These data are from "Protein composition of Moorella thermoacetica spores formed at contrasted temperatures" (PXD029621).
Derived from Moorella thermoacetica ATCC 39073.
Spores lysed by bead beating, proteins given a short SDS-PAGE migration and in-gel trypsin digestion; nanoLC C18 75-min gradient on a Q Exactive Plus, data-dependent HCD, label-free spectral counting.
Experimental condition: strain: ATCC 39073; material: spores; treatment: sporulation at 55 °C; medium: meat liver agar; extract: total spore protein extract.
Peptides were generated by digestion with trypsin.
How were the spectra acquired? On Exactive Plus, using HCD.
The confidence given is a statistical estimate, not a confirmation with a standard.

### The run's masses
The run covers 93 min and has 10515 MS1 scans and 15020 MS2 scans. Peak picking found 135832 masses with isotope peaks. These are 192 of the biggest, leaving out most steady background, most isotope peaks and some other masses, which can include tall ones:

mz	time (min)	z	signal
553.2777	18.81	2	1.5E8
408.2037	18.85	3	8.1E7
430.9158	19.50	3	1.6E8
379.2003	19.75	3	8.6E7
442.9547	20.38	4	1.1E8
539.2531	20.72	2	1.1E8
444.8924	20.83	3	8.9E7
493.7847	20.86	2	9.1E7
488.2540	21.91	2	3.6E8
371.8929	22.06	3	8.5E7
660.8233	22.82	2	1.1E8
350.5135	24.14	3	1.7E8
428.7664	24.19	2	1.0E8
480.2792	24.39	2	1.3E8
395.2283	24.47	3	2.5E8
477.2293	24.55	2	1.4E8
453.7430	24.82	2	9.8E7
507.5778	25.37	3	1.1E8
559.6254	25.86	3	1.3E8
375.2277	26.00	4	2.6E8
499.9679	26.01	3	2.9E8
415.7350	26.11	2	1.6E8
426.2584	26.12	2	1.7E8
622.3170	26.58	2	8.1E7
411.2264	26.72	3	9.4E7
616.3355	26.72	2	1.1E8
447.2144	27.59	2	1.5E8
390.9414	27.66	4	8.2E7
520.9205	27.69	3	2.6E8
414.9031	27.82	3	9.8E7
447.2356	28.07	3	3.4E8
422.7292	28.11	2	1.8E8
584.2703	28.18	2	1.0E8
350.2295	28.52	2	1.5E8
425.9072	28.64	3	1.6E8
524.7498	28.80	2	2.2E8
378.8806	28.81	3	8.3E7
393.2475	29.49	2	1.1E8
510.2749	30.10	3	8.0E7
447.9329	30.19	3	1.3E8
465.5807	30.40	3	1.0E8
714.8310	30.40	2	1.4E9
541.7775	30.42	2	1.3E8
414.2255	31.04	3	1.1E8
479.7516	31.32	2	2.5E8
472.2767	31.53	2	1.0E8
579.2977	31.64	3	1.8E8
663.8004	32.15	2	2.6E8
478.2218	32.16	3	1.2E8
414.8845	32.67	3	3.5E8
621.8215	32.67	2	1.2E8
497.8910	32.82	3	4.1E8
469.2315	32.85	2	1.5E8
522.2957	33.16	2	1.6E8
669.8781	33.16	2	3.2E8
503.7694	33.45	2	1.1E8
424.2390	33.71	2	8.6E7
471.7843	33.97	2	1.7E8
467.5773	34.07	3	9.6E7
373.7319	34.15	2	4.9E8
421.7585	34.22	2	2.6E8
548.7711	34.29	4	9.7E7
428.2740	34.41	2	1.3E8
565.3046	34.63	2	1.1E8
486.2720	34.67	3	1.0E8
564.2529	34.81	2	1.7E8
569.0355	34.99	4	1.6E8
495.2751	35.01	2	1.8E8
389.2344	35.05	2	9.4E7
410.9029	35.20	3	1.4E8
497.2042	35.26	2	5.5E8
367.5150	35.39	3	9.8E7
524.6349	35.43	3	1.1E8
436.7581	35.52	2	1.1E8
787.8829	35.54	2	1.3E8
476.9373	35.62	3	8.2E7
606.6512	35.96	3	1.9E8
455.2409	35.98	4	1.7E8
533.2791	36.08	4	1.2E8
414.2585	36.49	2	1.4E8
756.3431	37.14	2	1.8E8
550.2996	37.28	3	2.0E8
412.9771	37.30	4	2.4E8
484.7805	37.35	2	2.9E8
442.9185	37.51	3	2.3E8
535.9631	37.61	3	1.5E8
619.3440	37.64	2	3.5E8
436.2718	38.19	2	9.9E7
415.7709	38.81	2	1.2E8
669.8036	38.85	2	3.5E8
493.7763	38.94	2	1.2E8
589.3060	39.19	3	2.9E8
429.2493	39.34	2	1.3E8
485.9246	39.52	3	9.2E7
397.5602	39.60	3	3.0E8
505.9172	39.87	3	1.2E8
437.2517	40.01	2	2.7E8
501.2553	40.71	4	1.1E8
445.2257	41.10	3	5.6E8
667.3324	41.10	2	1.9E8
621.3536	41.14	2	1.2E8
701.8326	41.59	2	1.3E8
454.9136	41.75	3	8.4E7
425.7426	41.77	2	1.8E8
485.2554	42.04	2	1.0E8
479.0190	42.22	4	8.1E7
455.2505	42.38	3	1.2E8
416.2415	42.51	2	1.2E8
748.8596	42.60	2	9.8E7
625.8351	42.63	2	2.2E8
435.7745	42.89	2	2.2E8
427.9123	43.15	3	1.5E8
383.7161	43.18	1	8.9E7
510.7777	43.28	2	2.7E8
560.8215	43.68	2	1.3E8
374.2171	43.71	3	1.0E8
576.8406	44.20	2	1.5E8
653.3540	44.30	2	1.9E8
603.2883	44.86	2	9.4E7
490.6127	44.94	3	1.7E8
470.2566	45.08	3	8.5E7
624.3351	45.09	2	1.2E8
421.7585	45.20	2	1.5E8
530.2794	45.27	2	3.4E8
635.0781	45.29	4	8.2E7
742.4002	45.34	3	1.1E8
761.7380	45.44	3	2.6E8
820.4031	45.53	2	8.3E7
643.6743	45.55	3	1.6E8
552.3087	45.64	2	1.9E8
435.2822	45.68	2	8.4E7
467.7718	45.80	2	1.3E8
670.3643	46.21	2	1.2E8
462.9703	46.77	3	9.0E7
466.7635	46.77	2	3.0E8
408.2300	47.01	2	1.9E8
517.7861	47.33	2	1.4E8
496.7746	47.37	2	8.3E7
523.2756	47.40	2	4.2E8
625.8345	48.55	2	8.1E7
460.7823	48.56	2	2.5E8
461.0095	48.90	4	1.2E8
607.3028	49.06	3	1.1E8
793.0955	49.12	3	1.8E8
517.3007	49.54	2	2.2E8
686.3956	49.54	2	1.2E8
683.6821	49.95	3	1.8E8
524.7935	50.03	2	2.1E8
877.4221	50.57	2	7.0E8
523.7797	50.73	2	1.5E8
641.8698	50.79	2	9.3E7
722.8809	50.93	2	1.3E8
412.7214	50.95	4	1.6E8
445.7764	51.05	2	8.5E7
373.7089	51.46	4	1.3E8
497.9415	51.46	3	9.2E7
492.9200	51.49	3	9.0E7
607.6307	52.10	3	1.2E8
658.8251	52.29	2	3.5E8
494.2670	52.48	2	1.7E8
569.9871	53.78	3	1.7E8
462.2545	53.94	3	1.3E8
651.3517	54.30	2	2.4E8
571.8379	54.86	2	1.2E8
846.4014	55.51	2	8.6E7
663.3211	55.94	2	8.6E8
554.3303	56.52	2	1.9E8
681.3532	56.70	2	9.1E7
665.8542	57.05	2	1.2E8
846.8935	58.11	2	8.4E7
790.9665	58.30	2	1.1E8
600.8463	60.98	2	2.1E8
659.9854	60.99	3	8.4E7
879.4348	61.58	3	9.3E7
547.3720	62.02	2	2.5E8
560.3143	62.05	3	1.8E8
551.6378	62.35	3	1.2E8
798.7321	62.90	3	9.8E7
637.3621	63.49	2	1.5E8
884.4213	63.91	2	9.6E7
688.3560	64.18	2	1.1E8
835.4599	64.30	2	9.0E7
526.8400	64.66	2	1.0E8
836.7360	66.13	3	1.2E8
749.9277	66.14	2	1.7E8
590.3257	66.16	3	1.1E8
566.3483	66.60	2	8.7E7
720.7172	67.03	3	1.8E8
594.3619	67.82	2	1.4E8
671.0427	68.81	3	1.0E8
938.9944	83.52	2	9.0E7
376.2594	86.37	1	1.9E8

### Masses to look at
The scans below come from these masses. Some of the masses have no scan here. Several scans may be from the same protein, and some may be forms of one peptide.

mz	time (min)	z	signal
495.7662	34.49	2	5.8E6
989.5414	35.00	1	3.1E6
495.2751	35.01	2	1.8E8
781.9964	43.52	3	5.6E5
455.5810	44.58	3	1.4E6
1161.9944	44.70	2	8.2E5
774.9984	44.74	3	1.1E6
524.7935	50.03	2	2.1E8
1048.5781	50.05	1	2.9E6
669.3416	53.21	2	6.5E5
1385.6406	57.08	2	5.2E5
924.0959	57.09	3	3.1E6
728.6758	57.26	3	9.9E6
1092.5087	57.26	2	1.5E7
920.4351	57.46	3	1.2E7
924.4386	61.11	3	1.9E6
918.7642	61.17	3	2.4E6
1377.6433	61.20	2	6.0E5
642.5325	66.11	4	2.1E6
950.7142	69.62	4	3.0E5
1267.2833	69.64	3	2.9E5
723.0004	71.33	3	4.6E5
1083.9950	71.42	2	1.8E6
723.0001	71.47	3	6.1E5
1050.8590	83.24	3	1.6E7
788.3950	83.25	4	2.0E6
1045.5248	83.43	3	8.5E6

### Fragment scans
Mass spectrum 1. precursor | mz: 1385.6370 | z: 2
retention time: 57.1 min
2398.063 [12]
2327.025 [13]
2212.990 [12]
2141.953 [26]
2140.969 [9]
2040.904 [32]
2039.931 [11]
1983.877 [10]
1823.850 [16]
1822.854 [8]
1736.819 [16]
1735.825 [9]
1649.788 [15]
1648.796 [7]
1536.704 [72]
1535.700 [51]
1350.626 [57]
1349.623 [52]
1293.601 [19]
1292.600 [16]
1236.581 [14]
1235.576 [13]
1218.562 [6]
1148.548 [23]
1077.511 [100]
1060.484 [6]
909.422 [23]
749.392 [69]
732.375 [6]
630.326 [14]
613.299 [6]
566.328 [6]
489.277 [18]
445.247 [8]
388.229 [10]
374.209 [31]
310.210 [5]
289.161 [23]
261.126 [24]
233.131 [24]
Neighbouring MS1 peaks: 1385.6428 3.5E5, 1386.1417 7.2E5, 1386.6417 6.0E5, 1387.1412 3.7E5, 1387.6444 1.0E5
Best candidate: M[Oxidation]IIANATGC[Carbamidomethyl]SSIWGGSAPAC[Carbamidomethyl]PYTVNR - near certain
Ions assigned:
2398.063 [12] "unassigned"
2327.025 [13] "unassigned"
2212.990 [12] "unassigned"
2141.953 [26] "unassigned"
2140.969 [9] "unassigned"
2040.904 [32] "unassigned"
2039.931 [11] "unassigned"
1983.877 [10] "unassigned"
1823.850 [16] "y17 M+1"
1822.854 [8] "y17"
1736.819 [16] "y16 M+1"
1735.825 [9] "y16"
1649.788 [15] "unassigned"
1648.796 [7] "y15"
1536.704 [72] "b15 M+1"
1535.700 [51] "b15"
1350.626 [57] "y13 M+1"
1349.623 [52] "y13"
1293.601 [19] "y12 M+1"
1292.600 [16] "y12"
1236.581 [14] "b12 M+1"
1235.576 [13] "b12"
1218.562 [6] "unassigned"
1148.548 [23] "y10"
1077.511 [100] "y9"
1060.484 [6] "y9-NH3"
909.422 [23] "y7"
749.392 [69] "y6"
732.375 [6] "unassigned"
630.326 [14] "b6"
613.299 [6] "b6-NH3"
566.328 [6] "b6-CH4SO"
489.277 [18] "y4"
445.247 [8] "b4"
388.229 [10] "y3"
374.209 [31] "b3"
310.210 [5] "b3-CH4SO"
289.161 [23] "y2"
261.126 [24] "b2"
233.131 [24] "a2"

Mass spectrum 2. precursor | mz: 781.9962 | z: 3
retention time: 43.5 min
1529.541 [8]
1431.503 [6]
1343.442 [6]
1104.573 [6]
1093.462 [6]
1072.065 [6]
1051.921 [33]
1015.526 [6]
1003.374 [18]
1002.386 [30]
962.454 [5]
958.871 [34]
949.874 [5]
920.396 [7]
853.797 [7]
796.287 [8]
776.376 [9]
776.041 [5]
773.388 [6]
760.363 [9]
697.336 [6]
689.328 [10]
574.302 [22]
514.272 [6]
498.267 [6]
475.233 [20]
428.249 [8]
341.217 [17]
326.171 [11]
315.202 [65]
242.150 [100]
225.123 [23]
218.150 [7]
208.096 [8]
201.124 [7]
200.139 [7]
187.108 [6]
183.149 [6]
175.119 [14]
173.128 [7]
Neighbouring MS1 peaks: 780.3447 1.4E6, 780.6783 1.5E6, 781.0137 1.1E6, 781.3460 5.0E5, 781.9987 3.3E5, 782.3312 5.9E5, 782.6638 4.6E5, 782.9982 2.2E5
Best candidate: IQVSPLDC[Carbamidomethyl]TGC[Carbamidomethyl]GNC[Carbamidomethyl]ADVC[Carbamidomethyl]PAK + a sodium ion in place of a proton (+21.982 Da) (site open) - very likely
Ions assigned:
1529.541 [8] "unassigned"
1431.503 [6] "unassigned"
1343.442 [6] "unassigned"
1104.573 [6] "unassigned"
1093.462 [6] "unassigned"
1072.065 [6] "unassigned"
1051.921 [33] "y19++"
1015.526 [6] "unassigned"
1003.374 [18] "unassigned"
1002.386 [30] "y18++"
962.454 [5] "unassigned"
958.871 [34] "y17++"
949.874 [5] "y17-H2O++"
920.396 [7] "y8"
853.797 [7] "y15++"
796.287 [8] "unassigned"
776.376 [9] "unassigned"
776.041 [5] "unassigned"
773.388 [6] "unassigned"
760.363 [9] "y7"
697.336 [6] "unassigned"
689.328 [10] "y6"
574.302 [22] "y5"
514.272 [6] "unassigned"
498.267 [6] "unassigned"
475.233 [20] "y4"
428.249 [8] "b4"
341.217 [17] "b3"
326.171 [11] "unassigned"
315.202 [65] "y3"
242.150 [100] "b2"
225.123 [23] "b2-NH3"
218.150 [7] "y2"
208.096 [8] "unassigned"
201.124 [7] "y2-NH3"
200.139 [7] "y2-H2O"
187.108 [6] "internal-VS"
183.149 [6] "unassigned"
175.119 [14] "unassigned"
173.128 [7] "unassigned"

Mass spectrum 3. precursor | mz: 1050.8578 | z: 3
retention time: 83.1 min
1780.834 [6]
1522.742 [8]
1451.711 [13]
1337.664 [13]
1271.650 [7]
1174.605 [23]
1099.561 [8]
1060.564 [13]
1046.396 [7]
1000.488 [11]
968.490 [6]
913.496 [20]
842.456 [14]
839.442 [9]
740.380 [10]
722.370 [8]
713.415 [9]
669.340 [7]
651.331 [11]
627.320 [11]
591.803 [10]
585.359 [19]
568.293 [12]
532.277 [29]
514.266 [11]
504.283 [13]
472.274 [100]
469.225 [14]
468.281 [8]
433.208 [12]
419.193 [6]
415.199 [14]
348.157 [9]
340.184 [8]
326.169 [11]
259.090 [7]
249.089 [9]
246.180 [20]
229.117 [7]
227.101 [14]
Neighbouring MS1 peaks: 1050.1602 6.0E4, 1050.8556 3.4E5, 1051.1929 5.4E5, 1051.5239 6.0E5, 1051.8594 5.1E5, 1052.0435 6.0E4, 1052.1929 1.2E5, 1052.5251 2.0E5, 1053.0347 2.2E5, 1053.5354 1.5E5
Best candidate: ALTM[Oxidation]VPLEEVTAVEEANYNFAEQLPEVK - near certain
Ions assigned:
1780.834 [6] "y15"
1522.742 [8] "y13"
1451.711 [13] "y12"
1337.664 [13] "y11"
1271.650 [7] "b12"
1174.605 [23] "y10"
1099.561 [8] "b10"
1060.564 [13] "y9"
1046.396 [7] "unassigned"
1000.488 [11] "b9"
968.490 [6] "unassigned"
913.496 [20] "y8"
842.456 [14] "y7"
839.442 [9] "unassigned"
740.380 [10] "unassigned"
722.370 [8] "unassigned"
713.415 [9] "y6"
669.340 [7] "y11++"
651.331 [11] "unassigned"
627.320 [11] "unassigned"
591.803 [10] "unassigned"
585.359 [19] "y5"
568.293 [12] "internal-PLEEV"
532.277 [29] "b5"
514.266 [11] "b5-H2O"
504.283 [13] "a5"
472.274 [100] "y4"
469.225 [14] "internal-PLEE"
468.281 [8] "b5-CH4SO"
433.208 [12] "b4"
419.193 [6] "unassigned"
415.199 [14] "b4-H2O"
348.157 [9] "internal-TM[Oxidation]V"
340.184 [8] "internal-PLE"
326.169 [11] "internal-PEV"
259.090 [7] "internal-EE"
249.089 [9] "internal-TM[Oxidation]"
246.180 [20] "y2"
229.117 [7] "internal-EV"
227.101 [14] "internal-PE"

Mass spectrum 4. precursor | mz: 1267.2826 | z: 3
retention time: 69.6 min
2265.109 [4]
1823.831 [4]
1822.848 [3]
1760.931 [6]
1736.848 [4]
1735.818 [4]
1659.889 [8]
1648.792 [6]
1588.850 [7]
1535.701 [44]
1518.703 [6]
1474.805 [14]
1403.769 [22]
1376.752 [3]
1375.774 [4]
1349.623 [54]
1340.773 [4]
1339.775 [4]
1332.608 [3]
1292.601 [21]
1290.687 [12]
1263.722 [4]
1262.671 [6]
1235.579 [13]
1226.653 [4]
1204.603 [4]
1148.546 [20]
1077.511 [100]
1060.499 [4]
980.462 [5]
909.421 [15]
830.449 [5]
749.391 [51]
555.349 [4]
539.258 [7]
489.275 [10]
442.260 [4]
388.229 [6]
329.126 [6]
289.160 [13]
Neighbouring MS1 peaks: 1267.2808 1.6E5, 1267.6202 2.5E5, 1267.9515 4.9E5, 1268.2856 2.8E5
Against scan 1, this peptide measures about 1029.57 Da heavier. Recurring here: that scan's y7, y9, y10, y12, y13, y15, y16 and y17. Moved by the same mass: scan 1's b2 to 1290.687 (b11 here), b3 to 1403.769 (b12 here), b4 to 1474.805 (b13 here), b6 to 1659.889 (b15 here), b12 to 2265.109 (b21 here).
Best candidate: LVTQLFGDRM[Oxidation]IIANATGC[Carbamidomethyl]SSIWGGSAPAC[Carbamidomethyl]PYTVNR - near certain
Ions assigned:
2265.109 [4] "b21"
1823.831 [4] "unassigned"
1822.848 [3] "y17"
1760.931 [6] "b16"
1736.848 [4] "unassigned"
1735.818 [4] "y16"
1659.889 [8] "b15"
1648.792 [6] "y15"
1588.850 [7] "b14"
1535.701 [44] "y14"
1518.703 [6] "unassigned"
1474.805 [14] "b13"
1403.769 [22] "b12"
1376.752 [3] "unassigned"
1375.774 [4] "a12"
1349.623 [54] "y13"
1340.773 [4] "b12-CH4SO M+1"
1339.775 [4] "b12-CH4SO"
1332.608 [3] "y13-NH3"
1292.601 [21] "y12"
1290.687 [12] "b11"
1263.722 [4] "unassigned"
1262.671 [6] "unassigned"
1235.579 [13] "y11"
1226.653 [4] "unassigned"
1204.603 [4] "unassigned"
1148.546 [20] "y10"
1077.511 [100] "y9"
1060.499 [4] "unassigned"
980.462 [5] "y8"
909.421 [15] "y7"
830.449 [5] "b15++"
749.391 [51] "y6"
555.349 [4] "b5"
539.258 [7] "y9++"
489.275 [10] "y4"
442.260 [4] "b4"
388.229 [6] "y3"
329.126 [6] "internal-PAC[Carbamidomethyl]"
289.160 [13] "y2"

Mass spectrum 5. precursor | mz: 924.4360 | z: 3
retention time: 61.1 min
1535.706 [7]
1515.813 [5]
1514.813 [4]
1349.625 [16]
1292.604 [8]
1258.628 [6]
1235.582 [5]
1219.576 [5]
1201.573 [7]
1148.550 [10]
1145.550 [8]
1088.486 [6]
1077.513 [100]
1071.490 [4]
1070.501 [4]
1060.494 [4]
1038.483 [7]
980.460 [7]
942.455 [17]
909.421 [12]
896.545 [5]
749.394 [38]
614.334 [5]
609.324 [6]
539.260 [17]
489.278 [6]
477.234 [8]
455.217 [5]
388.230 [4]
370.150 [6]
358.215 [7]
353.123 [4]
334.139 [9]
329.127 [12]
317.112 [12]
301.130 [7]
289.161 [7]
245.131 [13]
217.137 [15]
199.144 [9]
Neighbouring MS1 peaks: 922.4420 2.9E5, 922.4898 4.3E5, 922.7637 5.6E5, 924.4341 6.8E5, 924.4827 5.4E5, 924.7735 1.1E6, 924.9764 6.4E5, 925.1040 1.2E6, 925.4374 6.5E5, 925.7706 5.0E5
Best candidate: MIIANATGC[Carbamidomethyl]SSIW[Oxidation]GGSAPAC[Carbamidomethyl]PYTVNR at M+1 - very likely
Ions assigned:
1535.706 [7] "b15"
1515.813 [5] "unassigned"
1514.813 [4] "unassigned"
1349.625 [16] "y13"
1292.604 [8] "y12"
1258.628 [6] "unassigned"
1235.582 [5] "y11"
1219.576 [5] "b12"
1201.573 [7] "b12-H2O"
1148.550 [10] "y10"
1145.550 [8] "unassigned"
1088.486 [6] "b11-H2O"
1077.513 [100] "y9"
1071.490 [4] "unassigned"
1070.501 [4] "unassigned"
1060.494 [4] "y9-NH3"
1038.483 [7] "unassigned"
980.460 [7] "y8"
942.455 [17] "unassigned"
909.421 [12] "y7"
896.545 [5] "unassigned"
749.394 [38] "y6"
614.334 [5] "b6"
609.324 [6] "unassigned"
539.260 [17] "y9++"
489.278 [6] "y4"
477.234 [8] "unassigned"
455.217 [5] "y7++"
388.230 [4] "y3"
370.150 [6] "unassigned"
358.215 [7] "b3"
353.123 [4] "unassigned"
334.139 [9] "unassigned"
329.127 [12] "internal-PAC[Carbamidomethyl]"
317.112 [12] "unassigned"
301.130 [7] "unassigned"
289.161 [7] "y2"
245.131 [13] "b2"
217.137 [15] "a2"
199.144 [9] "unassigned"

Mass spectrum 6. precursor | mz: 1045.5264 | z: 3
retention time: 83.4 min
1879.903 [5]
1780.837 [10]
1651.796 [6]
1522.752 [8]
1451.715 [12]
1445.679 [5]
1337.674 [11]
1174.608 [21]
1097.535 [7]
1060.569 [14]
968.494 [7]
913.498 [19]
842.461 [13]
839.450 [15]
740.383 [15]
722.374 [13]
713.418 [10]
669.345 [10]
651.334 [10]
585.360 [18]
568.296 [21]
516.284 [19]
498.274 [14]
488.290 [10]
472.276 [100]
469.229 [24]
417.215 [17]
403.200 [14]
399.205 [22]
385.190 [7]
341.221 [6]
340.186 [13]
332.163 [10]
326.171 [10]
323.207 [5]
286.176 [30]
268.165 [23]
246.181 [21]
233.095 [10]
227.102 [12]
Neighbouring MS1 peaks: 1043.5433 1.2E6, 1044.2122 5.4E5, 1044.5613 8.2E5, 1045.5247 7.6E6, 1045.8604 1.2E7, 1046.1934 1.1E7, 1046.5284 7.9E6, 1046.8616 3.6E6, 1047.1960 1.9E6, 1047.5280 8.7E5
Compared with scan 3, this peptide measures about 15.99 Da lighter. The peaks in common include that scan's y8, y9, y10, y11, y11++, y12, y13 and y15. Shifted by that mass: scan 3's b4 to 417.215, b5 to 516.284.
Best candidate: ALTMVPLEEVTAVEEANYNFAEQLPEVK - near certain
Ions assigned:
1879.903 [5] "y16"
1780.837 [10] "y15"
1651.796 [6] "y14"
1522.752 [8] "y13"
1451.715 [12] "y12"
1445.679 [5] "unassigned"
1337.674 [11] "y11"
1174.608 [21] "y10"
1097.535 [7] "unassigned"
1060.569 [14] "y9"
968.494 [7] "unassigned"
913.498 [19] "y8"
842.461 [13] "y7"
839.450 [15] "unassigned"
740.383 [15] "unassigned"
722.374 [13] "unassigned"
713.418 [10] "y6"
669.345 [10] "y11++"
651.334 [10] "unassigned"
585.360 [18] "y5"
568.296 [21] "internal-PLEEV"
516.284 [19] "b5"
498.274 [14] "b5-H2O"
488.290 [10] "a5"
472.276 [100] "y4"
469.229 [24] "internal-PLEE"
417.215 [17] "b4"
403.200 [14] "unassigned"
399.205 [22] "b4-H2O"
385.190 [7] "unassigned"
341.221 [6] "unassigned"
340.186 [13] "internal-PLE"
332.163 [10] "internal-TMV"
326.171 [10] "internal-PEV"
323.207 [5] "unassigned"
286.176 [30] "b3"
268.165 [23] "b3-H2O"
246.181 [21] "y2"
233.095 [10] "internal-TM"
227.102 [12] "internal-PE"

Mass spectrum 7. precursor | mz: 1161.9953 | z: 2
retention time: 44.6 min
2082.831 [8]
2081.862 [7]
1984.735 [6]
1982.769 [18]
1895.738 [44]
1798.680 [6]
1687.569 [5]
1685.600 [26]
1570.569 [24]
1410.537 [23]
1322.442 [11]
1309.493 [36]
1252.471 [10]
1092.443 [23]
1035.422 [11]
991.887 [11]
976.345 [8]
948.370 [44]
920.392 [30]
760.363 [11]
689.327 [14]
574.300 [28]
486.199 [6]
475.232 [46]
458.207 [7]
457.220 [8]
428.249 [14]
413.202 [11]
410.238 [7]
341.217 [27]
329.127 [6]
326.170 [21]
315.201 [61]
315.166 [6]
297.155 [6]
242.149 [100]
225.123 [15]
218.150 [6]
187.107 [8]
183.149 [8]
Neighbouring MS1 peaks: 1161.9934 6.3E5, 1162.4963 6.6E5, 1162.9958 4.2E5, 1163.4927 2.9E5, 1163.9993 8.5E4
Relative to scan 2, this peptide measures about 20.99 Da lighter. Recurring here: scan 2's b4, y2, y3, y4, y5, y6, y7 and y8. Shifted by that mass, divided by the ion's charge: that scan's y17++ to 948.370, y18++ to 991.887.
Best candidate: IQVSPLDC[Carbamidomethyl]TGC[Carbamidomethyl]GN[Deamidated]C[Carbamidomethyl]ADVC[Carbamidomethyl]PAK - near certain
Ions assigned:
2082.831 [8] "unassigned"
2081.862 [7] "unassigned"
1984.735 [6] "unassigned"
1982.769 [18] "y18"
1895.738 [44] "y17"
1798.680 [6] "y16"
1687.569 [5] "unassigned"
1685.600 [26] "y15"
1570.569 [24] "y14"
1410.537 [23] "y13"
1322.442 [11] "unassigned"
1309.493 [36] "y12"
1252.471 [10] "y11"
1092.443 [23] "y10"
1035.422 [11] "y9"
991.887 [11] "y18++"
976.345 [8] "unassigned"
948.370 [44] "y17++"
920.392 [30] "y8"
760.363 [11] "y7"
689.327 [14] "y6"
574.300 [28] "y5"
486.199 [6] "internal-PLDC[Carbamidomethyl]"
475.232 [46] "y4"
458.207 [7] "y4-NH3"
457.220 [8] "y4-H2O"
428.249 [14] "b4"
413.202 [11] "internal-SPLD"
410.238 [7] "b4-H2O"
341.217 [27] "b3"
329.127 [6] "internal-C[Carbamidomethyl]PA"
326.170 [21] "internal-PLD"
315.201 [61] "y3"
315.166 [6] "internal-QVS"
297.155 [6] "internal-QVS-H2O"
242.149 [100] "b2"
225.123 [15] "b2-NH3"
218.150 [6] "y2"
187.107 [8] "internal-VS"
183.149 [8] "unassigned"

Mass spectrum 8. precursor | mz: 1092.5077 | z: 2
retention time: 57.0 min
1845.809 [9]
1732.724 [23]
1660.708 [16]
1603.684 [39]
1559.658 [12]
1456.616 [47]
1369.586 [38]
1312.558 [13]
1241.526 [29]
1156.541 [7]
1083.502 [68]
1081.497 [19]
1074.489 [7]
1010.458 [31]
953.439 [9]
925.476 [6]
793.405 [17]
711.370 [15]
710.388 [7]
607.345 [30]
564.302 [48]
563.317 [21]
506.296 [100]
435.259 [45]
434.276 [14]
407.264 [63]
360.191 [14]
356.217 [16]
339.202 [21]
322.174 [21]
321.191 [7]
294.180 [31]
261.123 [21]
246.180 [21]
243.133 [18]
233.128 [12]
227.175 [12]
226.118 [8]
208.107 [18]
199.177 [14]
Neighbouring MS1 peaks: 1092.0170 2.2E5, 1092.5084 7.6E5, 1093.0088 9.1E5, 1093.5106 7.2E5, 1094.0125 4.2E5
Best candidate: QPLLEFSGAC[Carbamidomethyl]AGC[Carbamidomethyl]GETPYVK - near certain
Ions assigned:
1845.809 [9] "y17"
1732.724 [23] "y16"
1660.708 [16] "b16-H2O"
1603.684 [39] "y15"
1559.658 [12] "b15-H2O"
1456.616 [47] "y14"
1369.586 [38] "y13"
1312.558 [13] "y12"
1241.526 [29] "y11"
1156.541 [7] "b11-H2O"
1083.502 [68] "parent-H2O++"
1081.497 [19] "y10"
1074.489 [7] "unassigned"
1010.458 [31] "y9"
953.439 [9] "y8"
925.476 [6] "b9-H2O"
793.405 [17] "y7"
711.370 [15] "b6-NH3"
710.388 [7] "b6-H2O"
607.345 [30] "y5"
564.302 [48] "b5-NH3"
563.317 [21] "b5-H2O"
506.296 [100] "y4"
435.259 [45] "b4-NH3"
434.276 [14] "b4-H2O"
407.264 [63] "unassigned"
360.191 [14] "internal-PYV"
356.217 [16] "internal-LLE"
339.202 [21] "b3"
322.174 [21] "b3-NH3"
321.191 [7] "b3-H2O"
294.180 [31] "unassigned"
261.123 [21] "internal-PY"
246.180 [21] "y2"
243.133 [18] "internal-LE"
233.128 [12] "internal-PY-CO"
227.175 [12] "internal-LL"
226.118 [8] "b2"
208.107 [18] "b2-H2O"
199.177 [14] "unassigned"

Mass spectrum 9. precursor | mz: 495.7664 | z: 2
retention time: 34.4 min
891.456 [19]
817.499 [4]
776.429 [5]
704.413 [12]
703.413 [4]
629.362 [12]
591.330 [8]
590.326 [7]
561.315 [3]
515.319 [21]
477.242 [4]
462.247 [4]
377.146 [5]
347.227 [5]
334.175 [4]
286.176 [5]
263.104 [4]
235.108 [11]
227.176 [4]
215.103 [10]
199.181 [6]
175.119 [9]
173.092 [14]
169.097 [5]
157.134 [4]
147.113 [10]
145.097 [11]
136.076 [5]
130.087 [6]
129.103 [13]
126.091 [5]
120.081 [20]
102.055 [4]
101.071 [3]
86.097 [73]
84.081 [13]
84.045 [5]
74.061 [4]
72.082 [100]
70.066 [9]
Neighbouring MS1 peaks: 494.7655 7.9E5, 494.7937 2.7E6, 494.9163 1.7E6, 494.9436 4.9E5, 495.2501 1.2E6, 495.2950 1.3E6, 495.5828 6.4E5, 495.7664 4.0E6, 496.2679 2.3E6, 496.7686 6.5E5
Best candidate: VN[Deamidated]FNPATVK - near certain
Ions assigned:
891.456 [19] "y8"
817.499 [4] "unassigned"
776.429 [5] "y7"
704.413 [12] "unassigned"
703.413 [4] "unassigned"
629.362 [12] "y6"
591.330 [8] "unassigned"
590.326 [7] "unassigned"
561.315 [3] "unassigned"
515.319 [21] "y5"
477.242 [4] "unassigned"
462.247 [4] "unassigned"
377.146 [5] "internal-N[Deamidated]FN"
347.227 [5] "y3"
334.175 [4] "a3"
286.176 [5] "unassigned"
263.104 [4] "internal-N[Deamidated]F"
235.108 [11] "internal-N[Deamidated]F-CO"
227.176 [4] "unassigned"
215.103 [10] "b2"
199.181 [6] "unassigned"
175.119 [9] "unassigned"
173.092 [14] "internal-AT"
169.097 [5] "internal-PA"
157.134 [4] "unassigned"
147.113 [10] "y1"
145.097 [11] "internal-AT-CO"
136.076 [5] "unassigned"
130.087 [6] "y1-NH3"
129.103 [13] "y1-H2O"
126.091 [5] "unassigned"
120.081 [20] "imm F"
102.055 [4] "unassigned"
101.071 [3] "unassigned"
86.097 [73] "unassigned"
84.081 [13] "imm K-NH3"
84.045 [5] "unassigned"
74.061 [4] "imm T"
72.082 [100] "imm V"
70.066 [9] "imm P"

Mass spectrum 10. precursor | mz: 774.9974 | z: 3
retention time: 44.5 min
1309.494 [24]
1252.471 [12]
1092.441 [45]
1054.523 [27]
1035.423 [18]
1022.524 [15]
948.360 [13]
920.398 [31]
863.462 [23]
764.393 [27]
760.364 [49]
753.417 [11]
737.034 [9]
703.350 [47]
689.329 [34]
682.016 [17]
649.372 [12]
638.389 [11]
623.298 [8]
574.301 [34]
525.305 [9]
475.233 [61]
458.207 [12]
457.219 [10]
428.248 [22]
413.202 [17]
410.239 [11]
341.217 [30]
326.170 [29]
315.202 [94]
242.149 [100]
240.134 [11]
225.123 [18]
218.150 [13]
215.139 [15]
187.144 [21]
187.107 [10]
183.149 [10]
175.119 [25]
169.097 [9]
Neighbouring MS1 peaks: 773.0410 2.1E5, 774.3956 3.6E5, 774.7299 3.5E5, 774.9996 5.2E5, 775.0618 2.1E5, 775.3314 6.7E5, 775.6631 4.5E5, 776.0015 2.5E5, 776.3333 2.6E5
Same neutral mass as scan 7, in a different charge state and at about the same time. Shared peaks include that scan's y6, y7, y8, y9, y10, y11, y12 and y17++.
Best candidate: IQVSPLDC[Carbamidomethyl]TGC[Carbamidomethyl]GN[Deamidated]C[Carbamidomethyl]ADVC[Carbamidomethyl]PAK - near certain
Ions assigned:
1309.494 [24] "y12"
1252.471 [12] "y11"
1092.441 [45] "y10"
1054.523 [27] "unassigned"
1035.423 [18] "y9"
1022.524 [15] "unassigned"
948.360 [13] "y17++"
920.398 [31] "y8"
863.462 [23] "unassigned"
764.393 [27] "unassigned"
760.364 [49] "y7"
753.417 [11] "b7"
737.034 [9] "unassigned"
703.350 [47] "unassigned"
689.329 [34] "y6"
682.016 [17] "unassigned"
649.372 [12] "unassigned"
638.389 [11] "b6"
623.298 [8] "unassigned"
574.301 [34] "y5"
525.305 [9] "b5"
475.233 [61] "y4"
458.207 [12] "y4-NH3"
457.219 [10] "y4-H2O"
428.248 [22] "b4"
413.202 [17] "internal-SPLD"
410.239 [11] "b4-H2O"
341.217 [30] "b3"
326.170 [29] "internal-PLD"
315.202 [94] "y3"
242.149 [100] "b2"
240.134 [11] "unassigned"
225.123 [18] "b2-NH3"
218.150 [13] "y2"
215.139 [15] "unassigned"
187.144 [21] "unassigned"
187.107 [10] "internal-VS"
183.149 [10] "unassigned"
175.119 [25] "unassigned"
169.097 [9] "internal-PA"

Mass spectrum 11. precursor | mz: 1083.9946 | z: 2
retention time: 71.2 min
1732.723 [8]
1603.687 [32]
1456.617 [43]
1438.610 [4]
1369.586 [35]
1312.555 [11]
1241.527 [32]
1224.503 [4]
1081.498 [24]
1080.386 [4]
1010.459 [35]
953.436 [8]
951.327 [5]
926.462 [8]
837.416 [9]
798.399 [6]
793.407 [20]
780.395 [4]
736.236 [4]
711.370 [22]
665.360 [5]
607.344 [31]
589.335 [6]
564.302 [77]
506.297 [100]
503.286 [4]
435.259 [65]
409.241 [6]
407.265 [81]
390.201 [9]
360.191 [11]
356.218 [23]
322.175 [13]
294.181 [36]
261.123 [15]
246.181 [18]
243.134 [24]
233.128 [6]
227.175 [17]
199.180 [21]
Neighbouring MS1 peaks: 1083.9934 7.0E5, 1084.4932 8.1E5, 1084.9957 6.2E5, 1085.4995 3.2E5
Against scan 8, the neutral mass is about 17.03 Da lighter. The peaks in common include that scan's y9, y10, y11, y12, y13, y14, y15 and y16. Moved by the same mass: that scan's b3 to 322.175.
Best candidate: [Gln->pyro-Glu]-QPLLEFSGAC[Carbamidomethyl]AGC[Carbamidomethyl]GETPYVK - near certain
Ions assigned:
1732.723 [8] "y16"
1603.687 [32] "y15"
1456.617 [43] "y14"
1438.610 [4] "y14-H2O"
1369.586 [35] "y13"
1312.555 [11] "y12"
1241.527 [32] "y11"
1224.503 [4] "y11-NH3"
1081.498 [24] "y10"
1080.386 [4] "unassigned"
1010.459 [35] "y9"
953.436 [8] "y8"
951.327 [5] "unassigned"
926.462 [8] "b9"
837.416 [9] "b8-H2O"
798.399 [6] "b7"
793.407 [20] "y7"
780.395 [4] "b7-H2O"
736.236 [4] "unassigned"
711.370 [22] "b6"
665.360 [5] "unassigned"
607.344 [31] "y5"
589.335 [6] "y5-H2O"
564.302 [77] "b5"
506.297 [100] "y4"
503.286 [4] "internal-LLEF"
435.259 [65] "b4"
409.241 [6] "y3"
407.265 [81] "a4"
390.201 [9] "internal-LEF"
360.191 [11] "internal-PYV"
356.218 [23] "internal-LLE"
322.175 [13] "b3"
294.181 [36] "a3"
261.123 [15] "internal-PY"
246.181 [18] "y2"
243.134 [24] "internal-LE"
233.128 [6] "internal-PY-CO"
227.175 [17] "internal-LL"
199.180 [21] "internal-LL-CO"

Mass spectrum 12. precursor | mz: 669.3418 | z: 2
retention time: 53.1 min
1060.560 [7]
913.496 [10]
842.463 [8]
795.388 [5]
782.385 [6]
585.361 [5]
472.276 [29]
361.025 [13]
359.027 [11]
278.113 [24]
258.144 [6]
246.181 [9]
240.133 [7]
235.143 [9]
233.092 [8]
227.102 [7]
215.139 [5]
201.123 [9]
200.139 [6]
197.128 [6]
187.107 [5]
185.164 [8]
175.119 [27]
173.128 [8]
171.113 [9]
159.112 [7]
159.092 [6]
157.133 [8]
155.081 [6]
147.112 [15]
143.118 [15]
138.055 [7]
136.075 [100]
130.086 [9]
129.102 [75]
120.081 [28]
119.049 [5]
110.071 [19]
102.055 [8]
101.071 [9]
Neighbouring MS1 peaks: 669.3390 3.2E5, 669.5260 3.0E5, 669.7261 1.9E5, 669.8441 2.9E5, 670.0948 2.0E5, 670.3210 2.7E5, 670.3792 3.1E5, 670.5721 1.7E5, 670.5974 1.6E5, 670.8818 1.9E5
Against scan 6, this peptide measures about 1796.89 Da lighter. The peaks in common include that scan's y2, y4, y5, y7, y8 and y9.
Best candidate: YNFAEQLPEVK - near certain
Ions assigned:
1060.560 [7] "y9"
913.496 [10] "y8"
842.463 [8] "y7"
795.388 [5] "unassigned"
782.385 [6] "unassigned"
585.361 [5] "y5"
472.276 [29] "y4"
361.025 [13] "unassigned"
359.027 [11] "unassigned"
278.113 [24] "b2"
258.144 [6] "unassigned"
246.181 [9] "y2"
240.133 [7] "unassigned"
235.143 [9] "unassigned"
233.092 [8] "unassigned"
227.102 [7] "internal-PE"
215.139 [5] "unassigned"
201.123 [9] "unassigned"
200.139 [6] "unassigned"
197.128 [6] "unassigned"
187.107 [5] "unassigned"
185.164 [8] "unassigned"
175.119 [27] "unassigned"
173.128 [8] "unassigned"
171.113 [9] "unassigned"
159.112 [7] "unassigned"
159.092 [6] "unassigned"
157.133 [8] "unassigned"
155.081 [6] "unassigned"
147.112 [15] "y1"
143.118 [15] "unassigned"
138.055 [7] "unassigned"
136.075 [100] "imm Y"
130.086 [9] "y1-NH3"
129.102 [75] "y1-H2O"
120.081 [28] "imm F"
119.049 [5] "unassigned"
110.071 [19] "unassigned"
102.055 [8] "imm E"
101.071 [9] "imm Q"

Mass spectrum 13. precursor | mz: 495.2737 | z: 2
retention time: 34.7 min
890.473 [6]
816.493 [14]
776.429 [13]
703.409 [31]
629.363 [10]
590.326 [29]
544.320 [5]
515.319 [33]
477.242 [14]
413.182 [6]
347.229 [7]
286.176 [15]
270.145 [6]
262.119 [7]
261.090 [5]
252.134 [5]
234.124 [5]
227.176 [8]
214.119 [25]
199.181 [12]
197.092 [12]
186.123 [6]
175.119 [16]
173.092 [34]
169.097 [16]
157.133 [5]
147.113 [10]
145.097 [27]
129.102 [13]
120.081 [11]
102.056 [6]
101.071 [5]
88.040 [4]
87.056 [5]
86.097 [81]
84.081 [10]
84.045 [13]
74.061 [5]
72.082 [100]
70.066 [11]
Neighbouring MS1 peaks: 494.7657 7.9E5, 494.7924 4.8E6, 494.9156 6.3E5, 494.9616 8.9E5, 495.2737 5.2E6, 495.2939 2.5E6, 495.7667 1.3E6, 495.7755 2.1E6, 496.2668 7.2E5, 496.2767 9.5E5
Against scan 9, the neutral mass is about 0.99 Da lighter. Shared peaks include scan 9's y1, y3, y5, y6 and y7. Moved by the same mass: that scan's b2 to 214.119, y8 to 890.473.
Best candidate: VNFNPATVK - near certain
Ions assigned:
890.473 [6] "y8"
816.493 [14] "unassigned"
776.429 [13] "y7"
703.409 [31] "unassigned"
629.363 [10] "y6"
590.326 [29] "unassigned"
544.320 [5] "unassigned"
515.319 [33] "y5"
477.242 [14] "unassigned"
413.182 [6] "unassigned"
347.229 [7] "y3"
286.176 [15] "unassigned"
270.145 [6] "internal-PAT"
262.119 [7] "unassigned"
261.090 [5] "unassigned"
252.134 [5] "internal-PAT-H2O"
234.124 [5] "unassigned"
227.176 [8] "unassigned"
214.119 [25] "b2"
199.181 [12] "unassigned"
197.092 [12] "b2-NH3"
186.123 [6] "a2"
175.119 [16] "unassigned"
173.092 [34] "unassigned"
169.097 [16] "unassigned"
157.133 [5] "unassigned"
147.113 [10] "y1"
145.097 [27] "unassigned"
129.102 [13] "y1-H2O"
120.081 [11] "imm F"
102.056 [6] "unassigned"
101.071 [5] "unassigned"
88.040 [4] "unassigned"
87.056 [5] "imm N"
86.097 [81] "unassigned"
84.081 [10] "imm K-NH3"
84.045 [13] "unassigned"
74.061 [5] "imm T"
72.082 [100] "imm V"
70.066 [11] "imm P"
Another precursor seems to contribute: TAILINTSR, charge 2, m/z 494.79; its peaks: 173.092 -> b2, 175.119 -> y1, 286.176 -> b3, 477.242 -> y4, 590.326 -> y5, 703.409 -> y6, 816.493 -> y7

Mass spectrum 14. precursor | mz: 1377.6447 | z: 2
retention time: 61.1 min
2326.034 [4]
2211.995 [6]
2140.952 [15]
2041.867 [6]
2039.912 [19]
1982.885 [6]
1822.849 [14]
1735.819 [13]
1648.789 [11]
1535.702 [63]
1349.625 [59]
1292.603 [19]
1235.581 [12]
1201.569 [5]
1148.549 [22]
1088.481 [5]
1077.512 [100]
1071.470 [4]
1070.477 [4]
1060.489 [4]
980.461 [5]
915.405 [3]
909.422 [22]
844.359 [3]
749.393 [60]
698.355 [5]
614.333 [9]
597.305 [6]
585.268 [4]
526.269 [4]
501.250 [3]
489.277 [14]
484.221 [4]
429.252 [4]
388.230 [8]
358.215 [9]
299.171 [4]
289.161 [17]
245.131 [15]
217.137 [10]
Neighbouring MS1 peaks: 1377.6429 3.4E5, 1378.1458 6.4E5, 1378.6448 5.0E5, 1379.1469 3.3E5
Compared with scan 1, this peptide measures about 15.98 Da lighter. The peaks in common include scan 1's y7, y9, y10, y12, y13, y15, y16 and y17. Shifted by that mass: that scan's b3 to 358.215, b4 to 429.252, b6 to 614.333.
Best candidate: MIIANATGC[Carbamidomethyl]SSIWGGSAPAC[Carbamidomethyl]PYTVNR - near certain
Ions assigned:
2326.034 [4] "y22"
2211.995 [6] "y21"
2140.952 [15] "y20"
2041.867 [6] "unassigned"
2039.912 [19] "y19"
1982.885 [6] "y18"
1822.849 [14] "y17"
1735.819 [13] "y16"
1648.789 [11] "y15"
1535.702 [63] "y14"
1349.625 [59] "y13"
1292.603 [19] "y12"
1235.581 [12] "y11"
1201.569 [5] "b12-H2O"
1148.549 [22] "y10"
1088.481 [5] "b11-H2O"
1077.512 [100] "y9"
1071.470 [4] "unassigned"
1070.477 [4] "unassigned"
1060.489 [4] "y9-NH3"
980.461 [5] "y8"
915.405 [3] "b9-NH3"
909.422 [22] "y7"
844.359 [3] "unassigned"
749.393 [60] "y6"
698.355 [5] "b7-NH3"
614.333 [9] "b6"
597.305 [6] "b6-NH3"
585.268 [4] "unassigned"
526.269 [4] "b5-NH3"
501.250 [3] "unassigned"
489.277 [14] "y4"
484.221 [4] "unassigned"
429.252 [4] "b4"
388.230 [8] "y3"
358.215 [9] "b3"
299.171 [4] "internal-IAN"
289.161 [17] "y2"
245.131 [15] "b2"
217.137 [10] "a2"

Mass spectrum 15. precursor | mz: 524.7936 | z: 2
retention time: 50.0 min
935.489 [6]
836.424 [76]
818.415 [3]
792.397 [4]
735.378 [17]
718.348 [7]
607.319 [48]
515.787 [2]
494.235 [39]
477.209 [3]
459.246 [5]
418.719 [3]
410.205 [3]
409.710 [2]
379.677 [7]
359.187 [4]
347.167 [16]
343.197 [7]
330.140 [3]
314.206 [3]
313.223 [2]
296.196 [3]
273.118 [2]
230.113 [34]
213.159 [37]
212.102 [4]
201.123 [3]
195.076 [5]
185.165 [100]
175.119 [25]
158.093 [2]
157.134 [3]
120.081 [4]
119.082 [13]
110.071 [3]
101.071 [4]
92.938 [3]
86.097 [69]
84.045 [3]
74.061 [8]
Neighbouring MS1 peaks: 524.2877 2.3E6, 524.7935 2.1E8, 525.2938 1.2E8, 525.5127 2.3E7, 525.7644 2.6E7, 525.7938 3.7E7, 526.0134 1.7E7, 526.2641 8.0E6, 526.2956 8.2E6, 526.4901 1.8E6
Best candidate: LVTQLFGDR - near certain
Ions assigned:
935.489 [6] "y8"
836.424 [76] "y7"
818.415 [3] "y7-H2O"
792.397 [4] "unassigned"
735.378 [17] "y6"
718.348 [7] "y6-NH3"
607.319 [48] "y5"
515.787 [2] "parent-H2O++"
494.235 [39] "y4"
477.209 [3] "y4-NH3"
459.246 [5] "y8-H2O++"
418.719 [3] "y7++"
410.205 [3] "y7-NH3++"
409.710 [2] "y7-H2O++"
379.677 [7] "unassigned"
359.187 [4] "y6-H2O++"
347.167 [16] "y3"
343.197 [7] "internal-TQL"
330.140 [3] "y3-NH3"
314.206 [3] "b3"
313.223 [2] "unassigned"
296.196 [3] "b3-H2O"
273.118 [2] "y2-NH3"
230.113 [34] "internal-TQ"
213.159 [37] "b2"
212.102 [4] "internal-TQ-H2O"
201.123 [3] "internal-VT"
195.076 [5] "unassigned"
185.165 [100] "a2"
175.119 [25] "y1"
158.093 [2] "y1-NH3"
157.134 [3] "unassigned"
120.081 [4] "imm F"
119.082 [13] "unassigned"
110.071 [3] "unassigned"
101.071 [4] "imm Q"
92.938 [3] "unassigned"
86.097 [69] "imm L/I"
84.045 [3] "imm Q-NH3"
74.061 [8] "imm T"

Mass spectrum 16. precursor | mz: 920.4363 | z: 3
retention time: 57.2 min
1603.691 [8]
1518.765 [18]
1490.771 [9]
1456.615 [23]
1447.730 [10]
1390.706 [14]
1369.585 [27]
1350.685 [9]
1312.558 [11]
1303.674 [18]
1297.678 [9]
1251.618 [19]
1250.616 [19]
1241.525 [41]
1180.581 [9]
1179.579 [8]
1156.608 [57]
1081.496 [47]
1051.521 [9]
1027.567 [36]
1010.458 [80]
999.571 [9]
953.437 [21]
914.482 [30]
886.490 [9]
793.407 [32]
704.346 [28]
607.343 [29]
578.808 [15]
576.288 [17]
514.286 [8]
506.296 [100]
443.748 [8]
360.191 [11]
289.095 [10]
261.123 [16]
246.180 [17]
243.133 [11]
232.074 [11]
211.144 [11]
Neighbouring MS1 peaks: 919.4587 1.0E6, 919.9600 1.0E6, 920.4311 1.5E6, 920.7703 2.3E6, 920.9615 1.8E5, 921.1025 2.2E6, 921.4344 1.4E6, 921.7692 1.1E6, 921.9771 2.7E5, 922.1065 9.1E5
Compared with scan 8, this peptide measures about 575.29 Da heavier. Shared peaks include scan 8's y8, y9, y10, y11, y12, y13, y14 and y15. Shifted by that mass: that scan's b3 to 914.482 (b8 here).
Best candidate: GSQFRQPLLEFSGAC[Carbamidomethyl]AGC[Carbamidomethyl]GETPYVK - near certain
Ions assigned:
1603.691 [8] "y15"
1518.765 [18] "b14"
1490.771 [9] "a14"
1456.615 [23] "y14"
1447.730 [10] "b13"
1390.706 [14] "b12"
1369.585 [27] "y13"
1350.685 [9] "unassigned"
1312.558 [11] "y12"
1303.674 [18] "b11"
1297.678 [9] "unassigned"
1251.618 [19] "unassigned"
1250.616 [19] "unassigned"
1241.525 [41] "y11"
1180.581 [9] "unassigned"
1179.579 [8] "unassigned"
1156.608 [57] "b10"
1081.496 [47] "y10"
1051.521 [9] "unassigned"
1027.567 [36] "b9"
1010.458 [80] "y9"
999.571 [9] "a9"
953.437 [21] "y8"
914.482 [30] "b8"
886.490 [9] "a8"
793.407 [32] "y7"
704.346 [28] "b6"
607.343 [29] "y5"
578.808 [15] "b10++"
576.288 [17] "b5"
514.286 [8] "b9++"
506.296 [100] "y4"
443.748 [8] "unassigned"
360.191 [11] "internal-PYV"
289.095 [10] "internal-GAC[Carbamidomethyl]"
261.123 [16] "internal-PY"
246.180 [17] "y2"
243.133 [11] "internal-LE"
232.074 [11] "internal-AC[Carbamidomethyl]"
211.144 [11] "internal-PL"

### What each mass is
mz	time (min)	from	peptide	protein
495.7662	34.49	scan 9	VN[Deamidated]FNPATVK	Moth_0064
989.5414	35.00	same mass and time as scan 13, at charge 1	VNFNPATVK	Moth_0064
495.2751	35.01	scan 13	VNFNPATVK	Moth_0064
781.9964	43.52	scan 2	IQVSPLDC[Carbamidomethyl]TGC[Carbamidomethyl]GNC[Carbamidomethyl]ADVC[Carbamidomethyl]PAK and a sodium ion in place of a proton (+21.982 Da), position not fixed by the fragments	Moth_0064
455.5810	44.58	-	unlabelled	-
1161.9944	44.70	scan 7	IQVSPLDC[Carbamidomethyl]TGC[Carbamidomethyl]GN[Deamidated]C[Carbamidomethyl]ADVC[Carbamidomethyl]PAK	Moth_0064
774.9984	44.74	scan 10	IQVSPLDC[Carbamidomethyl]TGC[Carbamidomethyl]GN[Deamidated]C[Carbamidomethyl]ADVC[Carbamidomethyl]PAK	Moth_0064
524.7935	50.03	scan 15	LVTQLFGDR	Moth_0064
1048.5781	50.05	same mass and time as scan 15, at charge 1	LVTQLFGDR	Moth_0064
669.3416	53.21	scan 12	YNFAEQLPEVK	Moth_0064
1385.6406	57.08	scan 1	M[Oxidation]IIANATGC[Carbamidomethyl]SSIWGGSAPAC[Carbamidomethyl]PYTVNR	Moth_0064
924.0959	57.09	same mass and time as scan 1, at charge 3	M[Oxidation]IIANATGC[Carbamidomethyl]SSIWGGSAPAC[Carbamidomethyl]PYTVNR	Moth_0064
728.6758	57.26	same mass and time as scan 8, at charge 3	QPLLEFSGAC[Carbamidomethyl]AGC[Carbamidomethyl]GETPYVK	Moth_0064
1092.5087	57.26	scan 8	QPLLEFSGAC[Carbamidomethyl]AGC[Carbamidomethyl]GETPYVK	Moth_0064
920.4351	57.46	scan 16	GSQFRQPLLEFSGAC[Carbamidomethyl]AGC[Carbamidomethyl]GETPYVK	Moth_0064
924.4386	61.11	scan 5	MIIANATGC[Carbamidomethyl]SSIW[Oxidation]GGSAPAC[Carbamidomethyl]PYTVNR at M+1	Moth_0064
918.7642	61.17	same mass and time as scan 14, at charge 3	MIIANATGC[Carbamidomethyl]SSIWGGSAPAC[Carbamidomethyl]PYTVNR	Moth_0064
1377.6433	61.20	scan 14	MIIANATGC[Carbamidomethyl]SSIWGGSAPAC[Carbamidomethyl]PYTVNR	Moth_0064
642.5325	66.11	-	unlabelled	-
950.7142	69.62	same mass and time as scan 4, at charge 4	LVTQLFGDRM[Oxidation]IIANATGC[Carbamidomethyl]SSIWGGSAPAC[Carbamidomethyl]PYTVNR	Moth_0064
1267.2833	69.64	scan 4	LVTQLFGDRM[Oxidation]IIANATGC[Carbamidomethyl]SSIWGGSAPAC[Carbamidomethyl]PYTVNR	Moth_0064
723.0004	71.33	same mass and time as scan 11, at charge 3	[Gln->pyro-Glu]-QPLLEFSGAC[Carbamidomethyl]AGC[Carbamidomethyl]GETPYVK	Moth_0064
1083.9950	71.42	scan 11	[Gln->pyro-Glu]-QPLLEFSGAC[Carbamidomethyl]AGC[Carbamidomethyl]GETPYVK	Moth_0064
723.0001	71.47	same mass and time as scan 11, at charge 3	[Gln->pyro-Glu]-QPLLEFSGAC[Carbamidomethyl]AGC[Carbamidomethyl]GETPYVK	Moth_0064
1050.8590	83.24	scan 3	ALTM[Oxidation]VPLEEVTAVEEANYNFAEQLPEVK	Moth_0064
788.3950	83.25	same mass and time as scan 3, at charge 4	ALTM[Oxidation]VPLEEVTAVEEANYNFAEQLPEVK	Moth_0064
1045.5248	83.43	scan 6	ALTMVPLEEVTAVEEANYNFAEQLPEVK	Moth_0064

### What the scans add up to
- Scans 1, 2, 3, 4, 5, 6, 7, 8, 9, 10, 11, 12, 13, 14, 15 and 16: 9 peptides of Pyruvate:ferredoxin oxidoreductase (Moth_0064, Q2RMD6). These scans cover residues 735-755 and 758-854 of its 1171 residues.